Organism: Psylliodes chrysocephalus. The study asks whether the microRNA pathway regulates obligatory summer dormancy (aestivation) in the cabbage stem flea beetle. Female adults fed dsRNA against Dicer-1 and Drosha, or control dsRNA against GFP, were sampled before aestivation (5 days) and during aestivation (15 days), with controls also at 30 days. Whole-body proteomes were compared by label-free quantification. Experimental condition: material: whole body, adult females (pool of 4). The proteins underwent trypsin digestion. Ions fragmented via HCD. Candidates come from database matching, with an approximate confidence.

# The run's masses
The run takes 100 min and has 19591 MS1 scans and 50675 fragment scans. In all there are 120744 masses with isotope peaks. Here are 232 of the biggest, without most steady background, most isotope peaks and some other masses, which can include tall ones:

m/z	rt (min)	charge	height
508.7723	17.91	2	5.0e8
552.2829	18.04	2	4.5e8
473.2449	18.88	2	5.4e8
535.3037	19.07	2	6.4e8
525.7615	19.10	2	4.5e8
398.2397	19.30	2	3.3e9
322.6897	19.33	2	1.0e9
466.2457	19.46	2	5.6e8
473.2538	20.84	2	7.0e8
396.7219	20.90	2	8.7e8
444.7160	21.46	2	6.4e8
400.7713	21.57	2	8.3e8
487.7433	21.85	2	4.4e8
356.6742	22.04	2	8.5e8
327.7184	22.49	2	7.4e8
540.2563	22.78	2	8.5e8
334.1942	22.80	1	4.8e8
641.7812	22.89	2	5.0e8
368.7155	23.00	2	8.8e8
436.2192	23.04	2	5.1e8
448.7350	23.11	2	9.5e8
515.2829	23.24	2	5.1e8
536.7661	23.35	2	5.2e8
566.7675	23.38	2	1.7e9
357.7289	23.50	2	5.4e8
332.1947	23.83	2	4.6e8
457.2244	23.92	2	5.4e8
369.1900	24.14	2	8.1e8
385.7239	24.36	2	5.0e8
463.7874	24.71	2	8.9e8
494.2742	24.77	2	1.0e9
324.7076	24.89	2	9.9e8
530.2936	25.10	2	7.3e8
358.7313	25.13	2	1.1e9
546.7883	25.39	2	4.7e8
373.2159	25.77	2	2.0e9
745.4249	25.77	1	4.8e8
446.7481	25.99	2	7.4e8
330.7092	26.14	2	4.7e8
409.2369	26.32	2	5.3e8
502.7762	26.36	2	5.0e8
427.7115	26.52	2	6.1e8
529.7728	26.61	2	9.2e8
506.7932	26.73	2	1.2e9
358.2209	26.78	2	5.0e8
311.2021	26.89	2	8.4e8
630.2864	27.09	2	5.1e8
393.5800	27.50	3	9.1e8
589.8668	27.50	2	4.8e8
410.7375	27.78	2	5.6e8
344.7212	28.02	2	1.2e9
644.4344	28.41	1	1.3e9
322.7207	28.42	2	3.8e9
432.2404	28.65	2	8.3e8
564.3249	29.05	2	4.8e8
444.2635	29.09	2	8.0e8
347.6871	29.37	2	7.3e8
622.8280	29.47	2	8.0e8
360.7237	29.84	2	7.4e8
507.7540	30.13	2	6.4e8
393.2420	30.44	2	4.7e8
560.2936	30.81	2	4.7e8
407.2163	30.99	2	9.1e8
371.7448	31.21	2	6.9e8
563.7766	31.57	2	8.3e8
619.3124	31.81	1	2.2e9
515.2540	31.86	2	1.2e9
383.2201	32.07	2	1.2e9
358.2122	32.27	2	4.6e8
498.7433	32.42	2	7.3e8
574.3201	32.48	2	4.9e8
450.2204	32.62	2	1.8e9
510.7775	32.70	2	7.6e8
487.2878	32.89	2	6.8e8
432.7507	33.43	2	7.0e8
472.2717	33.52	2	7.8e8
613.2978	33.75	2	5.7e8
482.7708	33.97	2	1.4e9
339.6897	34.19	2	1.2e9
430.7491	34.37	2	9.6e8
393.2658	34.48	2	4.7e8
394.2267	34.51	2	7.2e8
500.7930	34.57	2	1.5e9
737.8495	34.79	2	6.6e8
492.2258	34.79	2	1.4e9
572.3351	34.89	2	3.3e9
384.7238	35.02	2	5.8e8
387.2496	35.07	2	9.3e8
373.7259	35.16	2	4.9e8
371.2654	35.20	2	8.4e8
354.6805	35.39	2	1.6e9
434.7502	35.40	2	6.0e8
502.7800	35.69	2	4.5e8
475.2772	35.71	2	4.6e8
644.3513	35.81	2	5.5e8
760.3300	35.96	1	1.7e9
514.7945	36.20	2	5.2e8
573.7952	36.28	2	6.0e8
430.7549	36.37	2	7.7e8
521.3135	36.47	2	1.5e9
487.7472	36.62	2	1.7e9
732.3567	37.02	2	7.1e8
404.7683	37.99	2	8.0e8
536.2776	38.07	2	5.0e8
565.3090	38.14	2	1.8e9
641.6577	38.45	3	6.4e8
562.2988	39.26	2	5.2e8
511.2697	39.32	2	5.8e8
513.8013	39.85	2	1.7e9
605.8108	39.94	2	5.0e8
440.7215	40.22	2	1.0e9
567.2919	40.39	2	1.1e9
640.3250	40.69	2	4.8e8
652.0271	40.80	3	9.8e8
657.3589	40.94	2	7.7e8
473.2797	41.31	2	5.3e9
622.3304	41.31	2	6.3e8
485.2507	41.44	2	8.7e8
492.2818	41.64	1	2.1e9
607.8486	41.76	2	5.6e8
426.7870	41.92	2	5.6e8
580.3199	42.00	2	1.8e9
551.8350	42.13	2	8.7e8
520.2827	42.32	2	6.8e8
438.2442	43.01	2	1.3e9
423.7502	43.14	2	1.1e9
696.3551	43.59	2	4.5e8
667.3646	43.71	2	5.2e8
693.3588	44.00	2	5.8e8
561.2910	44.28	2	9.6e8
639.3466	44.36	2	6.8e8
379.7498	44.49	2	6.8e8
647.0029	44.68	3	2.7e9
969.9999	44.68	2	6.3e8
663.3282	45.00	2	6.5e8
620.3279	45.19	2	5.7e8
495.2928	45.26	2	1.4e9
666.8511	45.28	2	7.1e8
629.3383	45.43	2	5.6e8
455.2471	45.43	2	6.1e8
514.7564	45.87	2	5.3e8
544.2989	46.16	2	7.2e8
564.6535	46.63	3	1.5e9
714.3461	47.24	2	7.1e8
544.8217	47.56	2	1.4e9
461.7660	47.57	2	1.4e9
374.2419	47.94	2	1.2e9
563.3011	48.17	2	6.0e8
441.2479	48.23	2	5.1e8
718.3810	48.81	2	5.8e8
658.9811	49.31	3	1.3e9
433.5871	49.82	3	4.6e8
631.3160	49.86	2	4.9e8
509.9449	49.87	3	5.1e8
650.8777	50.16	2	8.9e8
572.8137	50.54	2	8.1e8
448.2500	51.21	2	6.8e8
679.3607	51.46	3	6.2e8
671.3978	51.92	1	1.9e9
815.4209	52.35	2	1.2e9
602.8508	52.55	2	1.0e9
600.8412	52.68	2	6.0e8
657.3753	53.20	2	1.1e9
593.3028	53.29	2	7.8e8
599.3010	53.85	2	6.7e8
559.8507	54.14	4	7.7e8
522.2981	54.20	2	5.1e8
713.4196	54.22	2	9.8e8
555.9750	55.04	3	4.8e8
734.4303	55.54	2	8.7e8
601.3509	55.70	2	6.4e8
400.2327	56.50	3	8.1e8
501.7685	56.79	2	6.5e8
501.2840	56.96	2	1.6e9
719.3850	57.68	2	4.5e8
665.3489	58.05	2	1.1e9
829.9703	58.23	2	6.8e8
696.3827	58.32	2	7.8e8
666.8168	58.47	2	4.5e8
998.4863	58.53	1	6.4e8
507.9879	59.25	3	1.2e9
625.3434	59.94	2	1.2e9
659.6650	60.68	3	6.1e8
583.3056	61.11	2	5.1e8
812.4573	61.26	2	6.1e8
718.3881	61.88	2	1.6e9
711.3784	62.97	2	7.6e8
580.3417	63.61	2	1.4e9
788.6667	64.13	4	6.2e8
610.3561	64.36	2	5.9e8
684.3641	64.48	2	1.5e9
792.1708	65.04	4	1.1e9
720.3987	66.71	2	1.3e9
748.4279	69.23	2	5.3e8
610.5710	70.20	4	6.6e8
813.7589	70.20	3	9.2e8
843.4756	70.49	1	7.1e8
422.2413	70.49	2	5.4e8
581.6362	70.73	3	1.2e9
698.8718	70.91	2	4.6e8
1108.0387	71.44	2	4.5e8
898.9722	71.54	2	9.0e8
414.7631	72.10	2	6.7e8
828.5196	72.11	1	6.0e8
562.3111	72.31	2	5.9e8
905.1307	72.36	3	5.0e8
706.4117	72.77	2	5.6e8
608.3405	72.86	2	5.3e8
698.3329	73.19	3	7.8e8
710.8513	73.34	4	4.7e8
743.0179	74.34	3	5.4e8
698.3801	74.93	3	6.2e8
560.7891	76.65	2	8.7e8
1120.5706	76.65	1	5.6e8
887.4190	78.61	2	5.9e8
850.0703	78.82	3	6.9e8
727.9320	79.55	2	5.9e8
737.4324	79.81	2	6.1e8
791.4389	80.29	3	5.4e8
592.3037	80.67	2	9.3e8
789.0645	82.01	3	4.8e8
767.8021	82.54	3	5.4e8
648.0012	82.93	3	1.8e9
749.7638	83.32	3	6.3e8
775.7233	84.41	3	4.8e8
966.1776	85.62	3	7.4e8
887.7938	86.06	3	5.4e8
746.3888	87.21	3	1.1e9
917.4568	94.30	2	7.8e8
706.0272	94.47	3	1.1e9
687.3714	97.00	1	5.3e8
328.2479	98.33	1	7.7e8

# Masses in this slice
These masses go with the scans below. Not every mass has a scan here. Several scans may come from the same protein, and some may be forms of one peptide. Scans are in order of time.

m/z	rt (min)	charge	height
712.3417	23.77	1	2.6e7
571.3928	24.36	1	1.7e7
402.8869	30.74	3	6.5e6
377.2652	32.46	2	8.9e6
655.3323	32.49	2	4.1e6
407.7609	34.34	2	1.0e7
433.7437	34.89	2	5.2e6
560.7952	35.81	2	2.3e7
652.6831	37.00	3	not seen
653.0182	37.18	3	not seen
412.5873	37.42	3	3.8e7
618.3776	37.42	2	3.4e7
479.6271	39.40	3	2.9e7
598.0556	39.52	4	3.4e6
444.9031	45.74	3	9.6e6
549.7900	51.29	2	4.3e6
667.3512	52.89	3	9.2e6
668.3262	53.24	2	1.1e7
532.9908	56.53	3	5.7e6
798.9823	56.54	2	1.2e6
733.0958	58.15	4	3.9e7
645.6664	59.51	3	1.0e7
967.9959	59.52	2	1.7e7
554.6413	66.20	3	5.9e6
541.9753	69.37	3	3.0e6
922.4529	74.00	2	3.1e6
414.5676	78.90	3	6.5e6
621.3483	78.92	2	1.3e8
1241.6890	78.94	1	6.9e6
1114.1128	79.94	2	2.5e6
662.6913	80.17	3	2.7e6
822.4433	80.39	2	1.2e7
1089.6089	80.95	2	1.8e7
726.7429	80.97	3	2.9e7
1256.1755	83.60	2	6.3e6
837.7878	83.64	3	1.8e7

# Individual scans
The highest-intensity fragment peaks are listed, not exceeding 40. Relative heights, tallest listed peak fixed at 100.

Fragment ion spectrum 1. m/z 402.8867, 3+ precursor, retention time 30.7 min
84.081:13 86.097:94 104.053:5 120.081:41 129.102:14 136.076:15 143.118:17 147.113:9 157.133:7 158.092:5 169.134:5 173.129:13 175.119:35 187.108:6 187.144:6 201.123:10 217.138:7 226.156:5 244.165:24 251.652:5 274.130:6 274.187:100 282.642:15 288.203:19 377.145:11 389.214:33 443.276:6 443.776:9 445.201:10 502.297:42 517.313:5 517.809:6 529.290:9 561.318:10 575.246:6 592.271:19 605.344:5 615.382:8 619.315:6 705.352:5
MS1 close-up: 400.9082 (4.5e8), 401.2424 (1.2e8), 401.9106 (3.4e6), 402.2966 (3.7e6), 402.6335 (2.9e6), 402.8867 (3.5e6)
Identified fragments: y1 +R = 175.119, y2 +V = 274.187, y3 +D = 389.214, y4 +I = 502.297, y4^2+ = 251.652, y5 +I = 615.382, b4 = 445.201, b5 +F = 592.271, b6 +I = 705.352, y1-NH3 = 158.092, b5-NH3 = 575.246, internal NDF = 377.145, immonium K-NH3 = 84.081, immonium L/I = 86.097, immonium F = 120.081
Shortlist:
  SKNDFIIDVR (secure, 99%)

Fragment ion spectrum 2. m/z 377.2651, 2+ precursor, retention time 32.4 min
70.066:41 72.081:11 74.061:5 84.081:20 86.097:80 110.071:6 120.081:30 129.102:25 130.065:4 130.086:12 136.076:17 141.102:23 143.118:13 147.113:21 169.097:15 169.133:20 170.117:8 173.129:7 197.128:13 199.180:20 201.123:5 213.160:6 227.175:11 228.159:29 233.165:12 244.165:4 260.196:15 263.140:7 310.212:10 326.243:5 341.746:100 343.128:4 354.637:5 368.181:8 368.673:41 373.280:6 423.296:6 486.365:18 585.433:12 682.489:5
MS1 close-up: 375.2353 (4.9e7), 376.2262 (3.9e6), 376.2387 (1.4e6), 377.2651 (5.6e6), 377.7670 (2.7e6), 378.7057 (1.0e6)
Identified fragments: y1 +K = 147.113, y2 +L = 260.196, y3 +I = 373.280, y4 +L = 486.365, y5 +V = 585.433, y6 +P = 682.489, y6^2+ = 341.746, b2 +AP = 169.097, y1-H2O = 129.102, y1-NH3 = 130.086, a2 = 141.102, internal PV-CO = 169.133, internal PV = 197.128, internal LI-CO = 199.180, internal VL = 213.160, internal LI = 227.175, internal PVL = 310.212, internal VLI = 326.243, internal PVLI = 423.296, immonium P = 70.066, immonium V = 72.081, immonium K-NH3 = 84.081, immonium L/I = 86.097
Shortlist:
  APVLILK (probable, 95%)

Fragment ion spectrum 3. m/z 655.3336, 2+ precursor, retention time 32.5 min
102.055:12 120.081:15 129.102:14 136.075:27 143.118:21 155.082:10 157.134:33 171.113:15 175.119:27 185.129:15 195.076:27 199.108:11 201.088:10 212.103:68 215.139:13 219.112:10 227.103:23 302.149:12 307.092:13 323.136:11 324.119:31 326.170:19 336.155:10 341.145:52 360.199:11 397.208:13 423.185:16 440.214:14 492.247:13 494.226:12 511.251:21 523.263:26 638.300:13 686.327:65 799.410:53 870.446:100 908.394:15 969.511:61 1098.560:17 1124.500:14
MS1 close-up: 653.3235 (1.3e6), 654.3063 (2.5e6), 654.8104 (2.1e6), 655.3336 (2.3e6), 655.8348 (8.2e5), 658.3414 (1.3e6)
Identified fragments: y1 +R = 175.119, y3 +AN = 360.199, y4 +Y = 523.263, y5 +Y = 686.327, y6 +I = 799.410, y7 +A = 870.446, y8 +V = 969.511, y9 +E = 1098.560, b2 +NP = 212.103, b3 +E = 341.145, b4 +V = 440.214, b5 +A = 511.251, b2-NH3 = 195.076, b3-H2O = 323.136, b3-NH3 = 324.119, b4-NH3 = 423.185, b5-NH3 = 494.226, internal VA-CO = 143.118, internal AI-CO = 157.134, internal VA = 171.113, internal AI = 185.129, internal PE-CO = 199.108, internal PE = 227.103, internal PEV = 326.170, internal PEVA = 397.208, immonium E = 102.055, immonium Y = 136.075
Shortlist:
  NPEVAIYYANR (secure, 99%)

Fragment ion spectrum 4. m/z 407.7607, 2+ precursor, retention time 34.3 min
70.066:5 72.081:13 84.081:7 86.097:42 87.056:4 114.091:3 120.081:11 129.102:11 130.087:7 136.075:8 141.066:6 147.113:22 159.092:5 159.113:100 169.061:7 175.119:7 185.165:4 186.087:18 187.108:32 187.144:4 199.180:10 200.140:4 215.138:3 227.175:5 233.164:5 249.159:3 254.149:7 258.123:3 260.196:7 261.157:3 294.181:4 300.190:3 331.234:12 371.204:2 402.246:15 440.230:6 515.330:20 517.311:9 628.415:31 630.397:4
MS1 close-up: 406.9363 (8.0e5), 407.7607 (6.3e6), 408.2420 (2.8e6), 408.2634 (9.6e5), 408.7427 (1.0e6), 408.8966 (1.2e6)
Identified fragments: y1 +R = 175.119, y3 +NL = 402.246, y4 +L = 515.330, y5 +L = 628.415, b2 +SV = 187.108, b3 +L = 300.190, a2 = 159.113, internal LL-CO = 199.180, internal LL = 227.175, immonium V = 72.081, immonium L/I = 86.097, immonium N = 87.056
Shortlist:
  SVLLNLR (probable, 90%)

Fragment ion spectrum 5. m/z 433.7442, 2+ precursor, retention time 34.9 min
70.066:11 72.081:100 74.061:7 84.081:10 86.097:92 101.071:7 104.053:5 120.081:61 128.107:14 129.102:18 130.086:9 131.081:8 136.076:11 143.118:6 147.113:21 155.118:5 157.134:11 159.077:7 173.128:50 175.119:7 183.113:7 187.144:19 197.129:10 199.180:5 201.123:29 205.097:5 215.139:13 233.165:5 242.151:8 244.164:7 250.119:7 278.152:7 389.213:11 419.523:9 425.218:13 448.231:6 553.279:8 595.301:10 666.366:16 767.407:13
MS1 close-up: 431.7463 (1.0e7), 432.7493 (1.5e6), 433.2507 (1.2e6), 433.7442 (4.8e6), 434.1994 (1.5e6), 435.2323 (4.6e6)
Identified fragments: y1 +K = 147.113, y2 +M = 278.152, y3 +F = 425.218, y4 +Q = 553.279, y5 +L = 666.366, y6 +T = 767.407, b2 +VT = 201.123, y1-H2O = 129.102, y1-NH3 = 130.086, b2-H2O = 183.113, a2 = 173.128, internal TL-CO = 187.144, internal TL-H2O = 197.129, internal TL = 215.139, internal LQ = 242.151, immonium V = 72.081, immonium T = 74.061, immonium K-NH3 = 84.081, immonium L/I = 86.097, immonium Q = 101.071, immonium M = 104.053, immonium F = 120.081
Shortlist:
  VTLQFMK (secure, 99%)

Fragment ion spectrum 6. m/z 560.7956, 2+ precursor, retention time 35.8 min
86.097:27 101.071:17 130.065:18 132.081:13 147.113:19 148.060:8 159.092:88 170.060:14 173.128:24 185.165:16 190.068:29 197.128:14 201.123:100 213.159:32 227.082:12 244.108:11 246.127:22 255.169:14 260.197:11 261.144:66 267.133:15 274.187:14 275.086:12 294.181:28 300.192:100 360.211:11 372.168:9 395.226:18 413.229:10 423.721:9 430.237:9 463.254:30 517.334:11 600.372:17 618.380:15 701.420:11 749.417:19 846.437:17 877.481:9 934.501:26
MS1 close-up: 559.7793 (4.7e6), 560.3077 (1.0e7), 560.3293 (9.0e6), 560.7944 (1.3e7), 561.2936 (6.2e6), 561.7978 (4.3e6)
Identified fragments: y1 +K = 147.113, y2 +L = 260.197, y5 +ASV = 517.334, y6 +T = 618.380, y7 +M = 749.417, y8 +Q = 877.481, y9 +G = 934.501, b2 +WG = 244.108, b3 +Q = 372.168, y6-H2O = 600.372, y8-H2O^2+ = 430.237, internal SVL = 300.192, immonium L/I = 86.097, immonium Q = 101.071, immonium W = 159.092
Shortlist:
  WGQMTASVLK (secure, 99%)

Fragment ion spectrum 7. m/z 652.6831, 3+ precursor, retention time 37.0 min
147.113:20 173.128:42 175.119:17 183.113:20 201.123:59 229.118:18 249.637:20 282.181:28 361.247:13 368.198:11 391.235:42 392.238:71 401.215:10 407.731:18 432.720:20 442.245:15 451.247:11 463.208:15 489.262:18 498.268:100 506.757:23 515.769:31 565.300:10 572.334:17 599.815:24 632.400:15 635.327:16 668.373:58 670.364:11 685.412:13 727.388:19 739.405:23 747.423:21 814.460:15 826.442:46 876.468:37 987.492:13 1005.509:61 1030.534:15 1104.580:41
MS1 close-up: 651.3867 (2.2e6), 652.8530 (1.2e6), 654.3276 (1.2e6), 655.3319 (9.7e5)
Identified fragments: y1 +R = 175.119, y3 +PE = 401.215, y4 +P = 498.268, y4^2+ = 249.637, y6 +GI = 668.373, y7 +A = 739.405, y8 +S = 826.442, b5 = 572.334, b6 +I = 685.412, b7 +E = 814.460, b7^2+ = 407.731, b8^2+ +S = 451.247, b9 +E = 1030.534, b9^2+ = 515.769, b10^2+ +V = 565.300, b8-H2O^2+ = 442.245, b11-H2O^2+ = 599.815, b12-H2O^2+ = 635.327, internal EV-CO = 201.123, internal EV = 229.118
Shortlist:
  HIHALIESEVSAGIPPER selected as M+1 (secure, 99%)

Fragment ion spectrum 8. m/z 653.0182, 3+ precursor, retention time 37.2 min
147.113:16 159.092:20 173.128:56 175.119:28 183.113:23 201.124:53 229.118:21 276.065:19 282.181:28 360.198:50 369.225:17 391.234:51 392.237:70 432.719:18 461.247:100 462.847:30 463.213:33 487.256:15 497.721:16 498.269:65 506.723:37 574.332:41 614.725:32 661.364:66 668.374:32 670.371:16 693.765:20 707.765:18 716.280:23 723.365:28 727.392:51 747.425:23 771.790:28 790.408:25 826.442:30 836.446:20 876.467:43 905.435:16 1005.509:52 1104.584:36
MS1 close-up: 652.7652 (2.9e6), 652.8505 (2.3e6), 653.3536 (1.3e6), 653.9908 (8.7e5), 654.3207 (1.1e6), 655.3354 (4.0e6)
Identified fragments: y1 +R = 175.119, y4 +PPE = 498.269, y6 +GI = 668.374, y8 +SA = 826.442
Shortlist:
  HIHALIESEVSAGIPPER selected as M+2 (uncertain, 60%)
  another sequence or form (uncertain, 40%)

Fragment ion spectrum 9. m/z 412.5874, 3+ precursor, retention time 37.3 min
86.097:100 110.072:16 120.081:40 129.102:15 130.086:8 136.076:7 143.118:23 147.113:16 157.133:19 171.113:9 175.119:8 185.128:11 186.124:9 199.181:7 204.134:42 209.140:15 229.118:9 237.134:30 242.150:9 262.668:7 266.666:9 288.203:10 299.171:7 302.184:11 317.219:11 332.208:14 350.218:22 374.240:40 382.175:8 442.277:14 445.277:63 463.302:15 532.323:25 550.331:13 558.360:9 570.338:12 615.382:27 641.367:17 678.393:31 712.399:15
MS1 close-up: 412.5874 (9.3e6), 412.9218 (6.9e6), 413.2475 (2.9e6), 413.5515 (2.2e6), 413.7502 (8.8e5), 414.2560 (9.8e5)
Identified fragments: y1 +K = 147.113, y2 +G = 204.134, y3 +I = 317.219, y4 +G = 374.240, y5 +A = 445.277, y6 +L = 558.360, y7 +G = 615.382, b2 +HV = 237.134, b3 +L = 350.218, b4 +L = 463.302, b5 +S = 550.331, b7 +AG = 678.393, y1-H2O = 129.102, y1-NH3 = 130.086, y2-H2O = 186.124, b3-H2O = 332.208, b5-H2O = 532.323, b5-H2O^2+ = 266.666, b6-H2O^2+ = 302.184, a2 = 209.140, internal GL-CO = 143.118, internal LA-CO = 157.133, internal GL = 171.113, internal LA = 185.128, internal AGL = 242.150, internal GLAG = 299.171, immonium L/I = 86.097, immonium H = 110.072
Shortlist:
  HVLLSAGLAGIGK (secure, 99%)

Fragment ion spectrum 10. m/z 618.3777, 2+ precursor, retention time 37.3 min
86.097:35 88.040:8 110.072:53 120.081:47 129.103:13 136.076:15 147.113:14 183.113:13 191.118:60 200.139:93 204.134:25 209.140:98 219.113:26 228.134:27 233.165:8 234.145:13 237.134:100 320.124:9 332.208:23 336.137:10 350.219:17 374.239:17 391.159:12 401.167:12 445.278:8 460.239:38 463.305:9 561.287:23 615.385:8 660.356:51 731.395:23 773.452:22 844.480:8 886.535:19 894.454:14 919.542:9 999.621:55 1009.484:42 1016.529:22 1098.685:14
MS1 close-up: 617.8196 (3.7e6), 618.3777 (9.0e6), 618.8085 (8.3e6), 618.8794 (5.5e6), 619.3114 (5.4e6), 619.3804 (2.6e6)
The same neutral mass as scan 9, at another charge and at about the same time. The peaks in common include that scan's b2, b3, b4, y1, y2, y4, y5 and y7.
Identified fragments: y1 +K = 147.113, y2 +G = 204.134, y4 +GI = 374.239, y5 +A = 445.278, y7 +GL = 615.385, y9 +SA = 773.452, y10 +L = 886.535, y11 +L = 999.621, y12 +V = 1098.685, b2 +HV = 237.134, b3 +L = 350.219, b4 +L = 463.305, b10 = 919.542, y1-H2O = 129.103, b3-H2O = 332.208, a2 = 209.140, internal GIG = 228.134, immonium L/I = 86.097, immonium H = 110.072
Shortlist:
  HVLLSAGLAGIGK (secure, 99%)

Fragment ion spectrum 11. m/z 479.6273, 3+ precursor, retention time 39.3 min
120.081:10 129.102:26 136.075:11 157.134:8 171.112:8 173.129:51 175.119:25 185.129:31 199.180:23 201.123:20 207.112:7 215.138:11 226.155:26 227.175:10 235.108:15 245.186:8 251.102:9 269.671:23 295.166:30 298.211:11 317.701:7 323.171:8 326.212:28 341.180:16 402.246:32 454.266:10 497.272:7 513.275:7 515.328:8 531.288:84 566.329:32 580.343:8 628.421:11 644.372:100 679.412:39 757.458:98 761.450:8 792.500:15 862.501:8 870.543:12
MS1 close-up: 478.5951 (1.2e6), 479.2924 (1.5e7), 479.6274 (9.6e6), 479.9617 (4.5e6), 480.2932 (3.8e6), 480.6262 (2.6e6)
Identified fragments: none
Shortlist: no peptide assigned

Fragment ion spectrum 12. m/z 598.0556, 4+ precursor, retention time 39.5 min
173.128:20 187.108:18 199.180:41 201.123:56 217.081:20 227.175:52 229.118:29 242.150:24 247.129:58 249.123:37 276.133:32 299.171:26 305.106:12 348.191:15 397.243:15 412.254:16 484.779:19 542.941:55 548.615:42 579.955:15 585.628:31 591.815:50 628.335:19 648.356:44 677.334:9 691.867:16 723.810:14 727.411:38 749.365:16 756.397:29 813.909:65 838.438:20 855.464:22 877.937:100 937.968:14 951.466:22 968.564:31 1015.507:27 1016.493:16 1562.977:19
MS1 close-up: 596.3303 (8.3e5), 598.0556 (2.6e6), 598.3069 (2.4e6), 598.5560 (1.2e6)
Identified fragments: y2 +DI = 247.129, b10^2+ = 591.815, b11^2+ +I = 648.356, b12^2+ +S = 691.867, b13^2+ +E = 756.397, b14^2+ +D = 813.909, b14^3+ = 542.941, b15^2+ +Q = 877.937, b15^3+ = 585.628, b16^2+ +F = 951.466, b17^2+ +Q = 1015.507, b17^3+ = 677.334, y2-H2O = 229.118, internal IS-CO = 173.128, internal IS = 201.123, internal SE = 217.081, internal QI = 242.150, internal QF = 276.133
Shortlist:
  RRPSKPETTEISEDQFQIDI (probable, 90%)

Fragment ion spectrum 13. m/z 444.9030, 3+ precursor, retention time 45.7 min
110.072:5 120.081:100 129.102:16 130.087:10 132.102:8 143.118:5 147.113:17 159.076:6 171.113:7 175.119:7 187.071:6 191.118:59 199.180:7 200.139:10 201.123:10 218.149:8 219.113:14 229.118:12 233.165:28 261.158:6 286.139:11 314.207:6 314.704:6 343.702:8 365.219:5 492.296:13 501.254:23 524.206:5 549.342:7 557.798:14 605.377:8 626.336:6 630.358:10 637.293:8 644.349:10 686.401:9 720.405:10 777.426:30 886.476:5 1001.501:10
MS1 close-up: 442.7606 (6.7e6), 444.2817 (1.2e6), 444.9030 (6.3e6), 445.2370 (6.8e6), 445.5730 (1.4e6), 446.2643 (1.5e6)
Identified fragments: y1 +K = 147.113, y2 +A = 218.149, y3 +F = 365.219, y5 +AL = 549.342, y6 +H = 686.401, y6^2+ = 343.702, y8 +AE = 886.476, y9 +D = 1001.501, y9^2+ = 501.254, y10^2+ +I = 557.798, b2 +AF = 219.113, y1-H2O = 129.102, y1-NH3 = 130.087, y2-H2O = 200.139, y2-NH3 = 201.123, a2 = 191.118, internal DA-CO = 159.076, internal DA = 187.071, internal ID = 229.118, internal FI-CO = 233.165, internal FI = 261.158, immonium H = 110.072, immonium F = 120.081
Shortlist:
  AFIDAEHALFAK (secure, 99%)

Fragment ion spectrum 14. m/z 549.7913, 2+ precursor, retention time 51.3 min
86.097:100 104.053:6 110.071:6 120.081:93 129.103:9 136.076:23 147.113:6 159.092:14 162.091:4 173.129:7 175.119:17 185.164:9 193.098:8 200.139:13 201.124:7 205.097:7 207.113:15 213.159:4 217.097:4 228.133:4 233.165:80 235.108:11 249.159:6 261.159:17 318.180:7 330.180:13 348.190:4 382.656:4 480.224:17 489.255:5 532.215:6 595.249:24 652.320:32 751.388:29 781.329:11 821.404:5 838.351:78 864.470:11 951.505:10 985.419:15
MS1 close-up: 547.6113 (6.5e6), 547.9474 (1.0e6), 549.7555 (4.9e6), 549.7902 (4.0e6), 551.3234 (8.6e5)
Identified fragments: y1 +R = 175.119, y3 +QW = 489.255, y4 +Y = 652.320, y5 +V = 751.388, y6 +I = 864.470, y7 +S = 951.505, b2 +FS = 235.108, b3 +I = 348.190, b2-H2O = 217.097, b3-H2O = 330.180, a2 = 207.113, internal SI-CO = 173.129, internal IV-CO = 185.164, internal SI = 201.124, internal IV = 213.159, immonium L/I = 86.097, immonium F = 120.081, immonium Y = 136.076, immonium W = 159.092
Shortlist:
  FSIVYQWR (secure, 99%)
Likely interfering peptide: LFGWDSSMR/2 at m/z 549.76, with b2 = 261.159, b3 = 318.180, y4 = 480.224, y5 = 595.249, y6 = 781.329, y7 = 838.351, y8 = 985.419

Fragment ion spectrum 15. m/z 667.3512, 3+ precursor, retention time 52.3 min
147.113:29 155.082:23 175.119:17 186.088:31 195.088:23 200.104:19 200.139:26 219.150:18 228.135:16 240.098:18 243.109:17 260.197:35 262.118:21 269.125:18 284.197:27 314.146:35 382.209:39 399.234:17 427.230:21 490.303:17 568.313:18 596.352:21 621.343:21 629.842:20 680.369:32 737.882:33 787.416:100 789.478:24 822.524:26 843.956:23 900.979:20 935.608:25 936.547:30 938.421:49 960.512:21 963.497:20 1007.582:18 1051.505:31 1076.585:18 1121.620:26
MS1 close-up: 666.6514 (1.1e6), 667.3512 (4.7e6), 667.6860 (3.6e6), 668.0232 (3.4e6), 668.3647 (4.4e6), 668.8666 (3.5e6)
Identified fragments: y1 +K = 147.113, y2 +L = 260.197, y7 = 789.478, y8 +F = 936.547, y9 +A = 1007.582, y10 +N = 1121.620, y11^2+ +H = 629.842, y12^2+ +T = 680.369, y13^2+ +D = 737.882, y14^2+ +V = 787.416, y15^2+ +I = 843.956, y16^2+ +N = 900.979, b3 +AGA = 200.104, b4 +N = 314.146, b5 +I = 427.230, a5 = 399.234, internal AN = 186.088, internal NI-CO = 200.139, internal NI = 228.135, internal GAN = 243.109
Shortlist:
  AGANIVDTHNAFSTDIILK (secure, 99%)

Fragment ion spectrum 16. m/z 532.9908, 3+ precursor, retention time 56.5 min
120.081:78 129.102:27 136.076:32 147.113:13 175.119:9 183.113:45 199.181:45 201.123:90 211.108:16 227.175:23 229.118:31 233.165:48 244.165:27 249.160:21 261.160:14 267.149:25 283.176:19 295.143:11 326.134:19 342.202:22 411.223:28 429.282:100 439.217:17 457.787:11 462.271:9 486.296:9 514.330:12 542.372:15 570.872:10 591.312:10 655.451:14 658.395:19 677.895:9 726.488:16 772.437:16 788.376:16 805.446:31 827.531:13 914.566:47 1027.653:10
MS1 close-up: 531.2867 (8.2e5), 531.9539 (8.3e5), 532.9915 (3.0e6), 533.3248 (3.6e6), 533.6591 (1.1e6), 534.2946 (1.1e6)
Identified fragments: y1 +K = 147.113, y4 +PGK = 429.282, y5 +I = 542.372, y6 +L = 655.451, y7 +A = 726.488, y8 +T = 827.531, y9 +S = 914.566, y9^2+ = 457.787, y10 +I = 1027.653, y10^2+ = 514.330, y11^2+ +I = 570.872, b2 +EV = 229.118, y1-H2O = 129.102, b2-H2O = 211.108, b3-H2O = 326.134, b4-H2O = 439.217, a2 = 201.123, internal II-CO = 199.181, internal II = 227.175, internal PGK = 283.176, internal DII = 342.202
Shortlist:
  EVDIIISTALIPGKK (secure, 99%)

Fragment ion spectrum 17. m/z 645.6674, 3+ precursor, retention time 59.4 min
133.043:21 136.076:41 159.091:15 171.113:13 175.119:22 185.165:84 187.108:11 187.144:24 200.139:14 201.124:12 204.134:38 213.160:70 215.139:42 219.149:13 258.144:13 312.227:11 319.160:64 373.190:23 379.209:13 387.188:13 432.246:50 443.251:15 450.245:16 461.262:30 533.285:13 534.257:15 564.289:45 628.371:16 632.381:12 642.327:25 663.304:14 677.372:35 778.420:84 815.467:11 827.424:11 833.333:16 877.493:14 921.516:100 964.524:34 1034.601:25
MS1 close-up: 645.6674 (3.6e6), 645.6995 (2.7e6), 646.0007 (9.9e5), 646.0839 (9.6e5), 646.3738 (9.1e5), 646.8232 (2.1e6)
Identified fragments: y1 +R = 175.119, y3 +GF = 379.209, y4 +A = 450.245, y5 +N = 564.289, y6 +L = 677.372, y7 +T = 778.420, y8 +V = 877.493, y9 +S = 964.524, b2 +VI = 213.160, b3 +C[+57.0215] = 373.190, b6 +PTA = 642.327, a2 = 185.165, internal SV = 187.108, internal TL-CO = 187.144, internal VT = 201.124, internal TL = 215.139, immonium C(cam) = 133.043
Shortlist:
  VIC[+57.0215]PTAPTMSVTLNAGFR (secure, 99%)

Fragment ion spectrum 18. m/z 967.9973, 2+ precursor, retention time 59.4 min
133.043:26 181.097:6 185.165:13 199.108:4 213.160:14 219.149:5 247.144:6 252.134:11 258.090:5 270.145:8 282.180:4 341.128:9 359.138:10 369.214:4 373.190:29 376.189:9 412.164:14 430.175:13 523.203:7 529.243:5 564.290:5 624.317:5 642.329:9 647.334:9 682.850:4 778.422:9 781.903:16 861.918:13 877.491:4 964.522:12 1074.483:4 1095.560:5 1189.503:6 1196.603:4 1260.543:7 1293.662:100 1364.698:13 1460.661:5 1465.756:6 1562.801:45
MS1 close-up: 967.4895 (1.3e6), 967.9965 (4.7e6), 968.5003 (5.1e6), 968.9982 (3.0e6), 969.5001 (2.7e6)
Same neutral mass as scan 17, in a different charge state and at about the same time. Recurring here: that scan's b2, b3, b6, y5, y7, y8 and y9.
Identified fragments: y5 = 564.290, y7 +TL = 778.422, y8 +V = 877.491, y9 +S = 964.522, y10 +M = 1095.560, y11 +T = 1196.603, y12 +P = 1293.662, y12^2+ = 647.334, y13 +A = 1364.698, y13^2+ = 682.850, y14 +T = 1465.756, y15 +P = 1562.801, y15^2+ = 781.903, y16^2+ +C[+57.0215] = 861.918, b2 +VI = 213.160, b3 +C[+57.0215] = 373.190, b6 +PTA = 642.329, b6-H2O = 624.317, a2 = 185.165, internal PT-H2O = 181.097, internal PT = 199.108, internal PTA-H2O = 252.134, internal C[+57.0215]P = 258.090, internal PTA = 270.145, internal C[+57.0215]PT-H2O = 341.128, internal C[+57.0215]PT = 359.138, internal C[+57.0215]PTA = 430.175, immonium C(cam) = 133.043
Shortlist:
  VIC[+57.0215]PTAPTMSVTLNAGFR (secure, 99%)
Likely interfering peptide: VFEVSLADLQNDNDAER/2 at m/z 967.96, with b2 = 247.144, b3 = 376.189, y9 = 1074.483, y10 = 1189.503, y11 = 1260.543, y13 = 1460.661

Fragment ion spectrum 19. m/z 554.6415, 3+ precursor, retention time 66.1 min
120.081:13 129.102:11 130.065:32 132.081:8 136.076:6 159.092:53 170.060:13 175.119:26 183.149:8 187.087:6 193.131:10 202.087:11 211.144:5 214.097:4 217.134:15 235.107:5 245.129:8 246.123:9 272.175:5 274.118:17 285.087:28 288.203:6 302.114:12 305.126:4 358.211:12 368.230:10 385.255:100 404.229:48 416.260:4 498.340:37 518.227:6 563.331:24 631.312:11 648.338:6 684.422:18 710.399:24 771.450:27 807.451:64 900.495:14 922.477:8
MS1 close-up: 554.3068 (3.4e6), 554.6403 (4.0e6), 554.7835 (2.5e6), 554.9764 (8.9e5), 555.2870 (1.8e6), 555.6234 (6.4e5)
Identified fragments: y1 +R = 175.119, y2 +I = 288.203, y3 +P = 385.255, y3^2+ = 193.131, y4 +I = 498.340, y5 +W = 684.422, y6 +S = 771.450, y7 +E = 900.495, b5 = 648.338, y3-NH3 = 368.230, b2-H2O = 274.118, b4-NH3 = 518.227, b5-NH3 = 631.312, internal IP-CO = 183.149, internal IP = 211.144, immonium Y = 136.076, immonium W = 159.092
Shortlist:
  QYKDILESWIPIR selected as M+1 (secure, 99%)

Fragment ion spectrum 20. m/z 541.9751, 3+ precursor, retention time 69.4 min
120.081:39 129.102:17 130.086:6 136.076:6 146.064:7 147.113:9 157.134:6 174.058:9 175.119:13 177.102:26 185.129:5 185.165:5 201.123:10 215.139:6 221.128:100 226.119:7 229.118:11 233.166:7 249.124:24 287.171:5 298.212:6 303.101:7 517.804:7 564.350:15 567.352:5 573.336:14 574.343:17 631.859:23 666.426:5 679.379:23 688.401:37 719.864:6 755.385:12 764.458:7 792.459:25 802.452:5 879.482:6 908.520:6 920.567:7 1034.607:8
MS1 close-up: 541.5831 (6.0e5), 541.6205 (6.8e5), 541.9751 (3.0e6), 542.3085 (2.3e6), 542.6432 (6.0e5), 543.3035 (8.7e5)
Identified fragments: y1 +R = 175.119, y4 +YII = 564.350, y5 +D = 679.379, y6 +L = 792.459, y8 +NK = 1034.607, y8^2+ = 517.804, y9^2+ +L = 574.343, y10^2+ +D = 631.859, y11^2+ +L = 688.401, b2 +TF = 249.124, a2 = 221.128, internal LD-CO = 201.123, internal LD = 229.118, immonium F = 120.081, immonium Y = 136.076
Shortlist:
  TFLDLNKLDYIIR (secure, 99%)

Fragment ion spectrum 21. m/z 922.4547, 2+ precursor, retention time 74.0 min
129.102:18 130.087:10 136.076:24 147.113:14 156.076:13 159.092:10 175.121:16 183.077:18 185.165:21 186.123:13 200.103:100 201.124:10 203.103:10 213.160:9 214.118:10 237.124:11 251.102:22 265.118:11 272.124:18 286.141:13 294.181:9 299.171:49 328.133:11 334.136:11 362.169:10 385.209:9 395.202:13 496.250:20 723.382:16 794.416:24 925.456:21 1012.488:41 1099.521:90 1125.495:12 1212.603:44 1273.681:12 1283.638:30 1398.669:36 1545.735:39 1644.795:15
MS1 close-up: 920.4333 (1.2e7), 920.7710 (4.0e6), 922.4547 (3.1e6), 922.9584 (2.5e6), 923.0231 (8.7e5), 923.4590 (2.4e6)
Identified fragments: y1 +R = 175.121, y3 +GY = 395.202, y4 +T = 496.250, y6 +NI = 723.382, y7 +A = 794.416, y8 +M = 925.456, y9 +S = 1012.488, y10 +S = 1099.521, y11 +L = 1212.603, y12 +A = 1283.638, y13 +D = 1398.669, y14 +F = 1545.735, y15 +V = 1644.795, b2 +AQ = 200.103, b3 +V = 299.171, b2-NH3 = 183.077, internal LS = 201.124, internal VFD = 362.169, immonium Y = 136.076
Shortlist:
  AQVFDALSSMANITGYR (secure, 99%)

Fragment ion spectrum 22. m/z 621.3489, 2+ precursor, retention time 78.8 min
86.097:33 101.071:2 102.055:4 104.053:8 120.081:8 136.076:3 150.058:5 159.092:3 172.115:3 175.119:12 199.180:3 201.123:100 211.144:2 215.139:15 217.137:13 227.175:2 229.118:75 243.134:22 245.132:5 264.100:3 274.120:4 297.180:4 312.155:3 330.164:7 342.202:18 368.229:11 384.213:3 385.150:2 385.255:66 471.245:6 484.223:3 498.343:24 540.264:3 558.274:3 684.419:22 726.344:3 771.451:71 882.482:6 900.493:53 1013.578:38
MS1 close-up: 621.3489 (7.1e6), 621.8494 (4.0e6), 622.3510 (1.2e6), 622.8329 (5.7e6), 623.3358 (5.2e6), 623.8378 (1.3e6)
Identified fragments: y1 +R = 175.119, y3 +PI = 385.255, y4 +I = 498.343, y5 +W = 684.419, y6 +S = 771.451, y7 +E = 900.493, y8 +L = 1013.578, b2 +DI = 229.118, b3 +L = 342.202, b4 +E = 471.245, b5 +S = 558.274, y3-NH3 = 368.229, y7-H2O = 882.482, b5-H2O = 540.264, b6-H2O = 726.344, a2 = 201.123, internal IL-CO = 199.180, internal IP = 211.144, internal LE-CO = 215.139, internal IL = 227.175, internal LE = 243.134, internal SW = 274.120, internal LES-H2O = 312.155, internal LES = 330.164, immonium L/I = 86.097, immonium E = 102.055, immonium W = 159.092
Shortlist:
  DILESWIPIR (secure, 99%)

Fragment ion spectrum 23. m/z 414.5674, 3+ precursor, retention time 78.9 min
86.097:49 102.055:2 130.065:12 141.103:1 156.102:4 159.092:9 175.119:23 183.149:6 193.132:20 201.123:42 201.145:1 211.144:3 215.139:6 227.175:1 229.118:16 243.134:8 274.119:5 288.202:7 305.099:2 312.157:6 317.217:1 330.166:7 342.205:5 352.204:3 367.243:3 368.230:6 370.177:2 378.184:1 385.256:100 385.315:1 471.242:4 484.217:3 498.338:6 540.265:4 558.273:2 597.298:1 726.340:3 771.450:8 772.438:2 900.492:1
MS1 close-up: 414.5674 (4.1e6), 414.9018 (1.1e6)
Same neutral mass as scan 22, in a different charge state and at about the same time. The peaks in common include scan 22's b3, b4, b5, y1, y3, y4, y6 and y7.
Identified fragments: y1 +R = 175.119, y2 +I = 288.202, y3 +P = 385.256, y3^2+ = 193.132, y4 +I = 498.338, y6 +SW = 771.450, y7 +E = 900.492, b2 +DI = 229.118, b3 +L = 342.205, b4 +E = 471.242, b5 +S = 558.273, y3-H2O = 367.243, y3-NH3 = 368.230, b5-H2O = 540.265, b6-H2O = 726.340, a2 = 201.123, internal IP-CO = 183.149, internal IP = 211.144, internal LE-CO = 215.139, internal IL = 227.175, internal LE = 243.134, internal SW = 274.119, internal LES-H2O = 312.157, internal LES = 330.166, immonium L/I = 86.097, immonium E = 102.055, immonium W = 159.092
Shortlist:
  DILESWIPIR (secure, 99%)

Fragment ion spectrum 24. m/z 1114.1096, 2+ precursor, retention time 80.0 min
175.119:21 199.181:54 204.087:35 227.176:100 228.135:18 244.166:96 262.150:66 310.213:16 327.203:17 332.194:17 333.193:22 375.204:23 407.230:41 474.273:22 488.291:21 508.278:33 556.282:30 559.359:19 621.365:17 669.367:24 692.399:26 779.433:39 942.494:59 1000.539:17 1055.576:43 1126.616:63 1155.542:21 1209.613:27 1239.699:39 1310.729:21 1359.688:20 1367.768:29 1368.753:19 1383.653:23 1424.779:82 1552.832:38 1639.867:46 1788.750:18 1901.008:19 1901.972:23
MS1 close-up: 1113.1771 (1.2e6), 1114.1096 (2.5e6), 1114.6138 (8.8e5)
Identified fragments: y2 +PK = 244.166, y3 +Y = 407.230, y4 +T = 508.278, y5 +L = 621.365, y6 +A = 692.399, y7 +S = 779.433, y8 +Y = 942.494, y9 +L = 1055.576, y10 +A = 1126.616, y11 +L = 1239.699, y12 +A = 1310.729, y13 +G = 1367.768, y14 +G = 1424.779, y15 +Q = 1552.832, y16 +S = 1639.867, y20^2+ = 1000.539, b2 +IL = 227.176, a2 = 199.181, internal LVGG = 327.203
Shortlist:
  ILVGGFSQGGALALYSALTYPK selected as M+1 (secure, 99%)

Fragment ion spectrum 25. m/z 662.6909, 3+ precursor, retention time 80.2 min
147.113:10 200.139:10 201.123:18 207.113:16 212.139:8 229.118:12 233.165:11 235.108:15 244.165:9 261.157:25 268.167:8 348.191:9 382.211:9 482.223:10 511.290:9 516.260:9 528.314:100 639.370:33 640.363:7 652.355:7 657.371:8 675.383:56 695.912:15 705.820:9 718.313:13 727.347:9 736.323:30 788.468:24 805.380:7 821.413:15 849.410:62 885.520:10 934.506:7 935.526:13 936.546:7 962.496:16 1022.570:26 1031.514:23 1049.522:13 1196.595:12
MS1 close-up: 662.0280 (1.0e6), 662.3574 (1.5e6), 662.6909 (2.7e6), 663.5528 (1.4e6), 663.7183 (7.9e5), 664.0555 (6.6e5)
Identified fragments: y1 +K = 147.113, y2 +N = 261.157, y5 +PGL = 528.314, y6 +F = 675.383, y7 +L = 788.468, y9 +SF = 1022.570, b6 = 736.323, b7 +L = 849.410, b8 +I = 962.496, b9 +S = 1049.522, b10 +F = 1196.595, y5-NH3 = 511.290, b6-H2O = 718.313, b9-H2O = 1031.514, b9-H2O^2+ = 516.260, a7 = 821.413, a8 = 934.506, internal IS = 201.123, internal SF-CO = 207.113, internal SF = 235.108, internal PGL = 268.167, internal ISF = 348.191, internal PGLN = 382.211
Shortlist:
  FREDSTLISFLFPGLNK selected as M+2 (secure, 99%)

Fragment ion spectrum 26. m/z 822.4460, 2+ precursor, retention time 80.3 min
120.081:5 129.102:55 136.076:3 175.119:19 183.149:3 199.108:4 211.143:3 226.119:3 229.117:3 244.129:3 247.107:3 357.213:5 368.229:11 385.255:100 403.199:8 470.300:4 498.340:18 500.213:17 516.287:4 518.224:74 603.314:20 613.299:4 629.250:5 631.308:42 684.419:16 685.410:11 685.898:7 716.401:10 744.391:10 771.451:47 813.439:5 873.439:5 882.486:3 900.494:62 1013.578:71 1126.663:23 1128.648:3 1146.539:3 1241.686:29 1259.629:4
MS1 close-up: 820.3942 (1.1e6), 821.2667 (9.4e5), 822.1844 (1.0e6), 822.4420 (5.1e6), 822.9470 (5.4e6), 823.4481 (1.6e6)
Compared with scan 22, this peptide measures about 402.19 Da heavier. The peaks in common include that scan's y1, y3, y4, y5, y6, y7 and y8. Moved by the same mass: that scan's b2 to 631.308 (b5 here), b3 to 744.391 (b6 here), b4 to 873.439 (b7 here).
Identified fragments: y1 +R = 175.119, y3 +PI = 385.255, y4 +I = 498.340, y5 +W = 684.419, y6 +S = 771.451, y7 +E = 900.494, y8 +L = 1013.578, y9 +I = 1126.663, y10 +D = 1241.686, b3 +[-17.0265]-QYK = 403.199, b4 +D = 518.224, b5 +I = 631.308, b6 +L = 744.391, b7 +E = 873.439, b9 +SW = 1146.539, b10 +I = 1259.629, y3-NH3 = 368.229, y7-H2O = 882.486, b4-H2O = 500.213, b5-H2O = 613.299, a2 = 247.107, a5 = 603.314, a6 = 716.401, precursor-H2O^2+ = 813.439, internal IP-CO = 183.149, internal IP = 211.143, internal DI = 229.117, internal KD = 244.129, internal KDI = 357.213, internal KDIL = 470.300, immonium Y = 136.076
Shortlist:
  [-17.0265]-QYKDILESWIPIR (secure, 99%)

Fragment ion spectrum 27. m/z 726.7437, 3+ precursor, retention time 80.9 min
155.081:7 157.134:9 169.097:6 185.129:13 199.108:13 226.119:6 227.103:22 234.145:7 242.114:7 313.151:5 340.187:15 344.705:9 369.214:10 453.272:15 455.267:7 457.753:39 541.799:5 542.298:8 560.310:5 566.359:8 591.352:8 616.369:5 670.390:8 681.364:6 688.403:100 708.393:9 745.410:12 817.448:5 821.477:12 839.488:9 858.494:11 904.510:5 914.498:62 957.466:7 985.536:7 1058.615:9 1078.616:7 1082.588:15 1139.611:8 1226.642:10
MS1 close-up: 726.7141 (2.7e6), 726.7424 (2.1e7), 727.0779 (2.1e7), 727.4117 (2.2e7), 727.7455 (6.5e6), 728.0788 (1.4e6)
Identified fragments: y2 +SK = 234.145, y5 +PFL = 591.352, y6 +P = 688.403, y6^2+ = 344.705, y7 +E = 817.448, y8 +P = 914.498, y8^2+ = 457.753, y9 +A = 985.536, y10 +P = 1082.588, y10^2+ = 541.799, y11 +G = 1139.611, y12 +S = 1226.642, b2 +IA = 185.129, b8 = 839.488, y6-H2O = 670.390, b4-H2O = 369.214, b7-H2O = 708.393, b8-H2O = 821.477, b11-H2O = 1078.616, a2 = 157.134, internal GP = 155.081, internal PA = 169.097, internal TP = 199.108, internal GPA = 226.119, internal PE = 227.103, internal SGP = 242.114, internal SGPA = 313.151, internal PLE = 340.187, internal PLEL = 453.272, internal PPFL = 455.267, internal PPFLS = 542.298, internal PLELL = 566.359, internal PEPPFL = 681.364
Shortlist:
  IATTPLELLSGPAPEPPFLSK (secure, 99%)

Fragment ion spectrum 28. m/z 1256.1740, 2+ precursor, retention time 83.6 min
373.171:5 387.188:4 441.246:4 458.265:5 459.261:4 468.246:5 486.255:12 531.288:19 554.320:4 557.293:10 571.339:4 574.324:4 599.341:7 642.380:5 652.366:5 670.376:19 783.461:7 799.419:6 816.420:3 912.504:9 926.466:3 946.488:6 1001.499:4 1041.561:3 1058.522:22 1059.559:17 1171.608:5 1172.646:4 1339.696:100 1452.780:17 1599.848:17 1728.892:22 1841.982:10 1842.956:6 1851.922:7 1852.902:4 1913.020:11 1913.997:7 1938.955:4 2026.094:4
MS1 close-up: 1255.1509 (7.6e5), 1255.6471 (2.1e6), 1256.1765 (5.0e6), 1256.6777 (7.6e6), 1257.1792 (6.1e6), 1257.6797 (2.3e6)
Identified fragments: y5 = 531.288, y8 +GID = 816.420, y10 +GQ = 1001.499, y11 +G = 1058.522, y12 +I = 1171.608, y14 +PA = 1339.696, y15 +L = 1452.780, y16 +F = 1599.848, y17 +E = 1728.892, y18 +I = 1841.982, y19 +A = 1913.020, y20 +L = 2026.094, b4 = 387.188, b5 +V = 486.255, b6 +L = 599.341, b7 +A = 670.376, b8 +I = 783.461, b9 +E = 912.504, b11 +FL = 1172.646, y9-H2O = 926.466, b5-H2O = 468.246, b7-H2O = 652.366, b10-H2O = 1041.561, a7 = 642.380, internal GSEV = 373.171
Shortlist:
  LGSEVLAIEFLPAIGGQGIDGEVAR (favoured, 75%)
  another sequence or form (outside chance, 25%)

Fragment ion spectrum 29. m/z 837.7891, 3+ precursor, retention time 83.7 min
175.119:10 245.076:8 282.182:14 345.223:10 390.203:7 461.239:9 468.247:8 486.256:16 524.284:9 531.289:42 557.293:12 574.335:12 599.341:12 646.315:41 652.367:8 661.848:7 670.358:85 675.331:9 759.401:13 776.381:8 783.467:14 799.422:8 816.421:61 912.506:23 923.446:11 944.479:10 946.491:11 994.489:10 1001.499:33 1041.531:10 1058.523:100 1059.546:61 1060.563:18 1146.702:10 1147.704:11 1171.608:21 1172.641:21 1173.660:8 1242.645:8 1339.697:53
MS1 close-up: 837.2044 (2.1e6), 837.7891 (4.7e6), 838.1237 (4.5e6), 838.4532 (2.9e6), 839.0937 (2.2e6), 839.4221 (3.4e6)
Identified fragments: y1 +R = 175.119, y3 +VA = 345.223, y5 +GE = 531.289, y6 +D = 646.315, y7 +I = 759.401, y8 +G = 816.421, y9 +Q = 944.479, y10 +G = 1001.499, y11 +G = 1058.523, y12 +I = 1171.608, y13 +A = 1242.645, y14 +P = 1339.697, y14^2+ = 670.358, b5 = 486.256, b6 +L = 599.341, b8 +AI = 783.467, b9 +E = 912.506, b5-H2O = 468.247, b7-H2O = 652.367, internal LPA = 282.182, internal IEF = 390.203, internal AIEF = 461.239, internal PAIGGQ = 524.284
Shortlist:
  LGSEVLAIEFLPAIGGQGIDGEVAR (favoured, 75%)
  another sequence or form (outside chance, 25%)

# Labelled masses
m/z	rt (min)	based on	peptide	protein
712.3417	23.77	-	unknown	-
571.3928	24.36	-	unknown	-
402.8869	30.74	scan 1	SKNDFIIDVR	Rhodanese domain-containing protein (A0A9P0D5L8)
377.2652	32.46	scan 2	APVLILK	NAD(P) transhydrogenase, mitochondrial (A0A9P0CQP4)
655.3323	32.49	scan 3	NPEVAIYYANR	Serine/threonine-protein phosphatase 5 (A0A9P0D7Q7)
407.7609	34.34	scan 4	SVLLNLR	Eukaryotic translation initiation factor 4E binding protein (A0A9P0GBY1)
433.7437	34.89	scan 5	VTLQFMK	Serine/threonine-protein phosphatase 5 (A0A9P0D7Q7)
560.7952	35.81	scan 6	WGQMTASVLK	palmitoyl-protein hydrolase (A0A9P0DER5)
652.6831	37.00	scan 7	HIHALIESEVSAGIPPER selected as M+1	palmitoyl-protein hydrolase (A0A9P0DER5)
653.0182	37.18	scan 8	HIHALIESEVSAGIPPER selected as M+2 (uncertain)	palmitoyl-protein hydrolase (A0A9P0DER5), if the peptide is right
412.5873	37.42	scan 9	HVLLSAGLAGIGK	NADH dehydrogenase [ubiquinone] 1 subunit C2 (A0A9P0GCW5)
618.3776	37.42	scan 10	HVLLSAGLAGIGK	NADH dehydrogenase [ubiquinone] 1 subunit C2 (A0A9P0GCW5)
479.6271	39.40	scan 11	unknown	-
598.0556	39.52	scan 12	RRPSKPETTEISEDQFQIDI	Eukaryotic translation initiation factor 4E binding protein (A0A9P0GBY1)
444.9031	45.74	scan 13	AFIDAEHALFAK	NAD(P) transhydrogenase, mitochondrial (A0A9P0CQP4)
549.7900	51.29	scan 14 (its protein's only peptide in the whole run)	FSIVYQWR	Uncharacterized protein (A0A9P0CRR5) (rests on one peptide)
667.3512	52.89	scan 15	AGANIVDTHNAFSTDIILK	NAD(P) transhydrogenase, mitochondrial (A0A9P0CQP4)
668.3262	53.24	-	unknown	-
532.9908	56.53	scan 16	EVDIIISTALIPGKK	NAD(P) transhydrogenase, mitochondrial (A0A9P0CQP4)
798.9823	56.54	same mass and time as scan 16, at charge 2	EVDIIISTALIPGKK	NAD(P) transhydrogenase, mitochondrial (A0A9P0CQP4)
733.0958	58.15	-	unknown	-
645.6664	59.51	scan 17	VIC[+57.0215]PTAPTMSVTLNAGFR	palmitoyl-protein hydrolase (A0A9P0DER5)
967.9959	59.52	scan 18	VIC[+57.0215]PTAPTMSVTLNAGFR	palmitoyl-protein hydrolase (A0A9P0DER5)
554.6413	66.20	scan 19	QYKDILESWIPIR selected as M+1	NADH dehydrogenase [ubiquinone] 1 subunit C2 (A0A9P0GCW5)
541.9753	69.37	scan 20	TFLDLNKLDYIIR	Serine/threonine-protein phosphatase 5 (A0A9P0D7Q7)
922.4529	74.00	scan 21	AQVFDALSSMANITGYR	NAD(P) transhydrogenase, mitochondrial (A0A9P0CQP4)
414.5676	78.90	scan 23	DILESWIPIR	NADH dehydrogenase [ubiquinone] 1 subunit C2 (A0A9P0GCW5)
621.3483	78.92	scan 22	DILESWIPIR	NADH dehydrogenase [ubiquinone] 1 subunit C2 (A0A9P0GCW5)
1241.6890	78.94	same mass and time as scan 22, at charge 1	DILESWIPIR	NADH dehydrogenase [ubiquinone] 1 subunit C2 (A0A9P0GCW5)
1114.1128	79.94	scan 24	ILVGGFSQGGALALYSALTYPK selected as M+1	palmitoyl-protein hydrolase (A0A9P0DER5)
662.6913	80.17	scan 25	FREDSTLISFLFPGLNK selected as M+2	NAD(P) transhydrogenase, mitochondrial (A0A9P0CQP4)
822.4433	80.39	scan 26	[-17.0265]-QYKDILESWIPIR	NADH dehydrogenase [ubiquinone] 1 subunit C2 (A0A9P0GCW5)
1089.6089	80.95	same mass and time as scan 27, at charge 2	IATTPLELLSGPAPEPPFLSK	NADH dehydrogenase [ubiquinone] 1 subunit C2 (A0A9P0GCW5)
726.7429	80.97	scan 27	IATTPLELLSGPAPEPPFLSK	NADH dehydrogenase [ubiquinone] 1 subunit C2 (A0A9P0GCW5)
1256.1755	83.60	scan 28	LGSEVLAIEFLPAIGGQGIDGEVAR (uncertain)	-
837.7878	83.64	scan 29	LGSEVLAIEFLPAIGGQGIDGEVAR (uncertain)	-

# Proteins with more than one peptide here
- Scans 2, 13, 15, 16, 21 and 25: 6 peptides of NAD(P) transhydrogenase, mitochondrial (PSYICH_LOCUS5316, A0A9P0CQP4). These scans cover residues 122-140, 152-168, 193-209, 302-313 and 317-338 of its 1080 residues.
- Scans 3, 5 and 20: 3 peptides of Serine/threonine-protein phosphatase 5 (PSYICH_LOCUS11045, A0A9P0D7Q7). These scans cover residues 49-59, 176-182 and 403-415 of its 488 residues.
- Scans 4 and 12: 2 peptides of Eukaryotic translation initiation factor 4E binding protein (PSYICH_LOCUS10161, A0A9P0GBY1). These scans cover residues 56-62 and 101-120 of its 120 residues.
- Scans 6, 7, 17, 18 and 24: 4 peptides of palmitoyl-protein hydrolase (PSYICH_LOCUS15624, A0A9P0DER5). These scans cover residues 44-61, 88-127 and 173-182 of its 219 residues. Scan 8 may belong here too.
- Scans 9, 10, 19, 22, 23, 26 and 27: 4 peptides of NADH dehydrogenase [ubiquinone] 1 subunit C2 (PSYICH_LOCUS5992, A0A9P0GCW5). These scans cover residues 7-27, 60-72 and 107-119 of its 119 residues.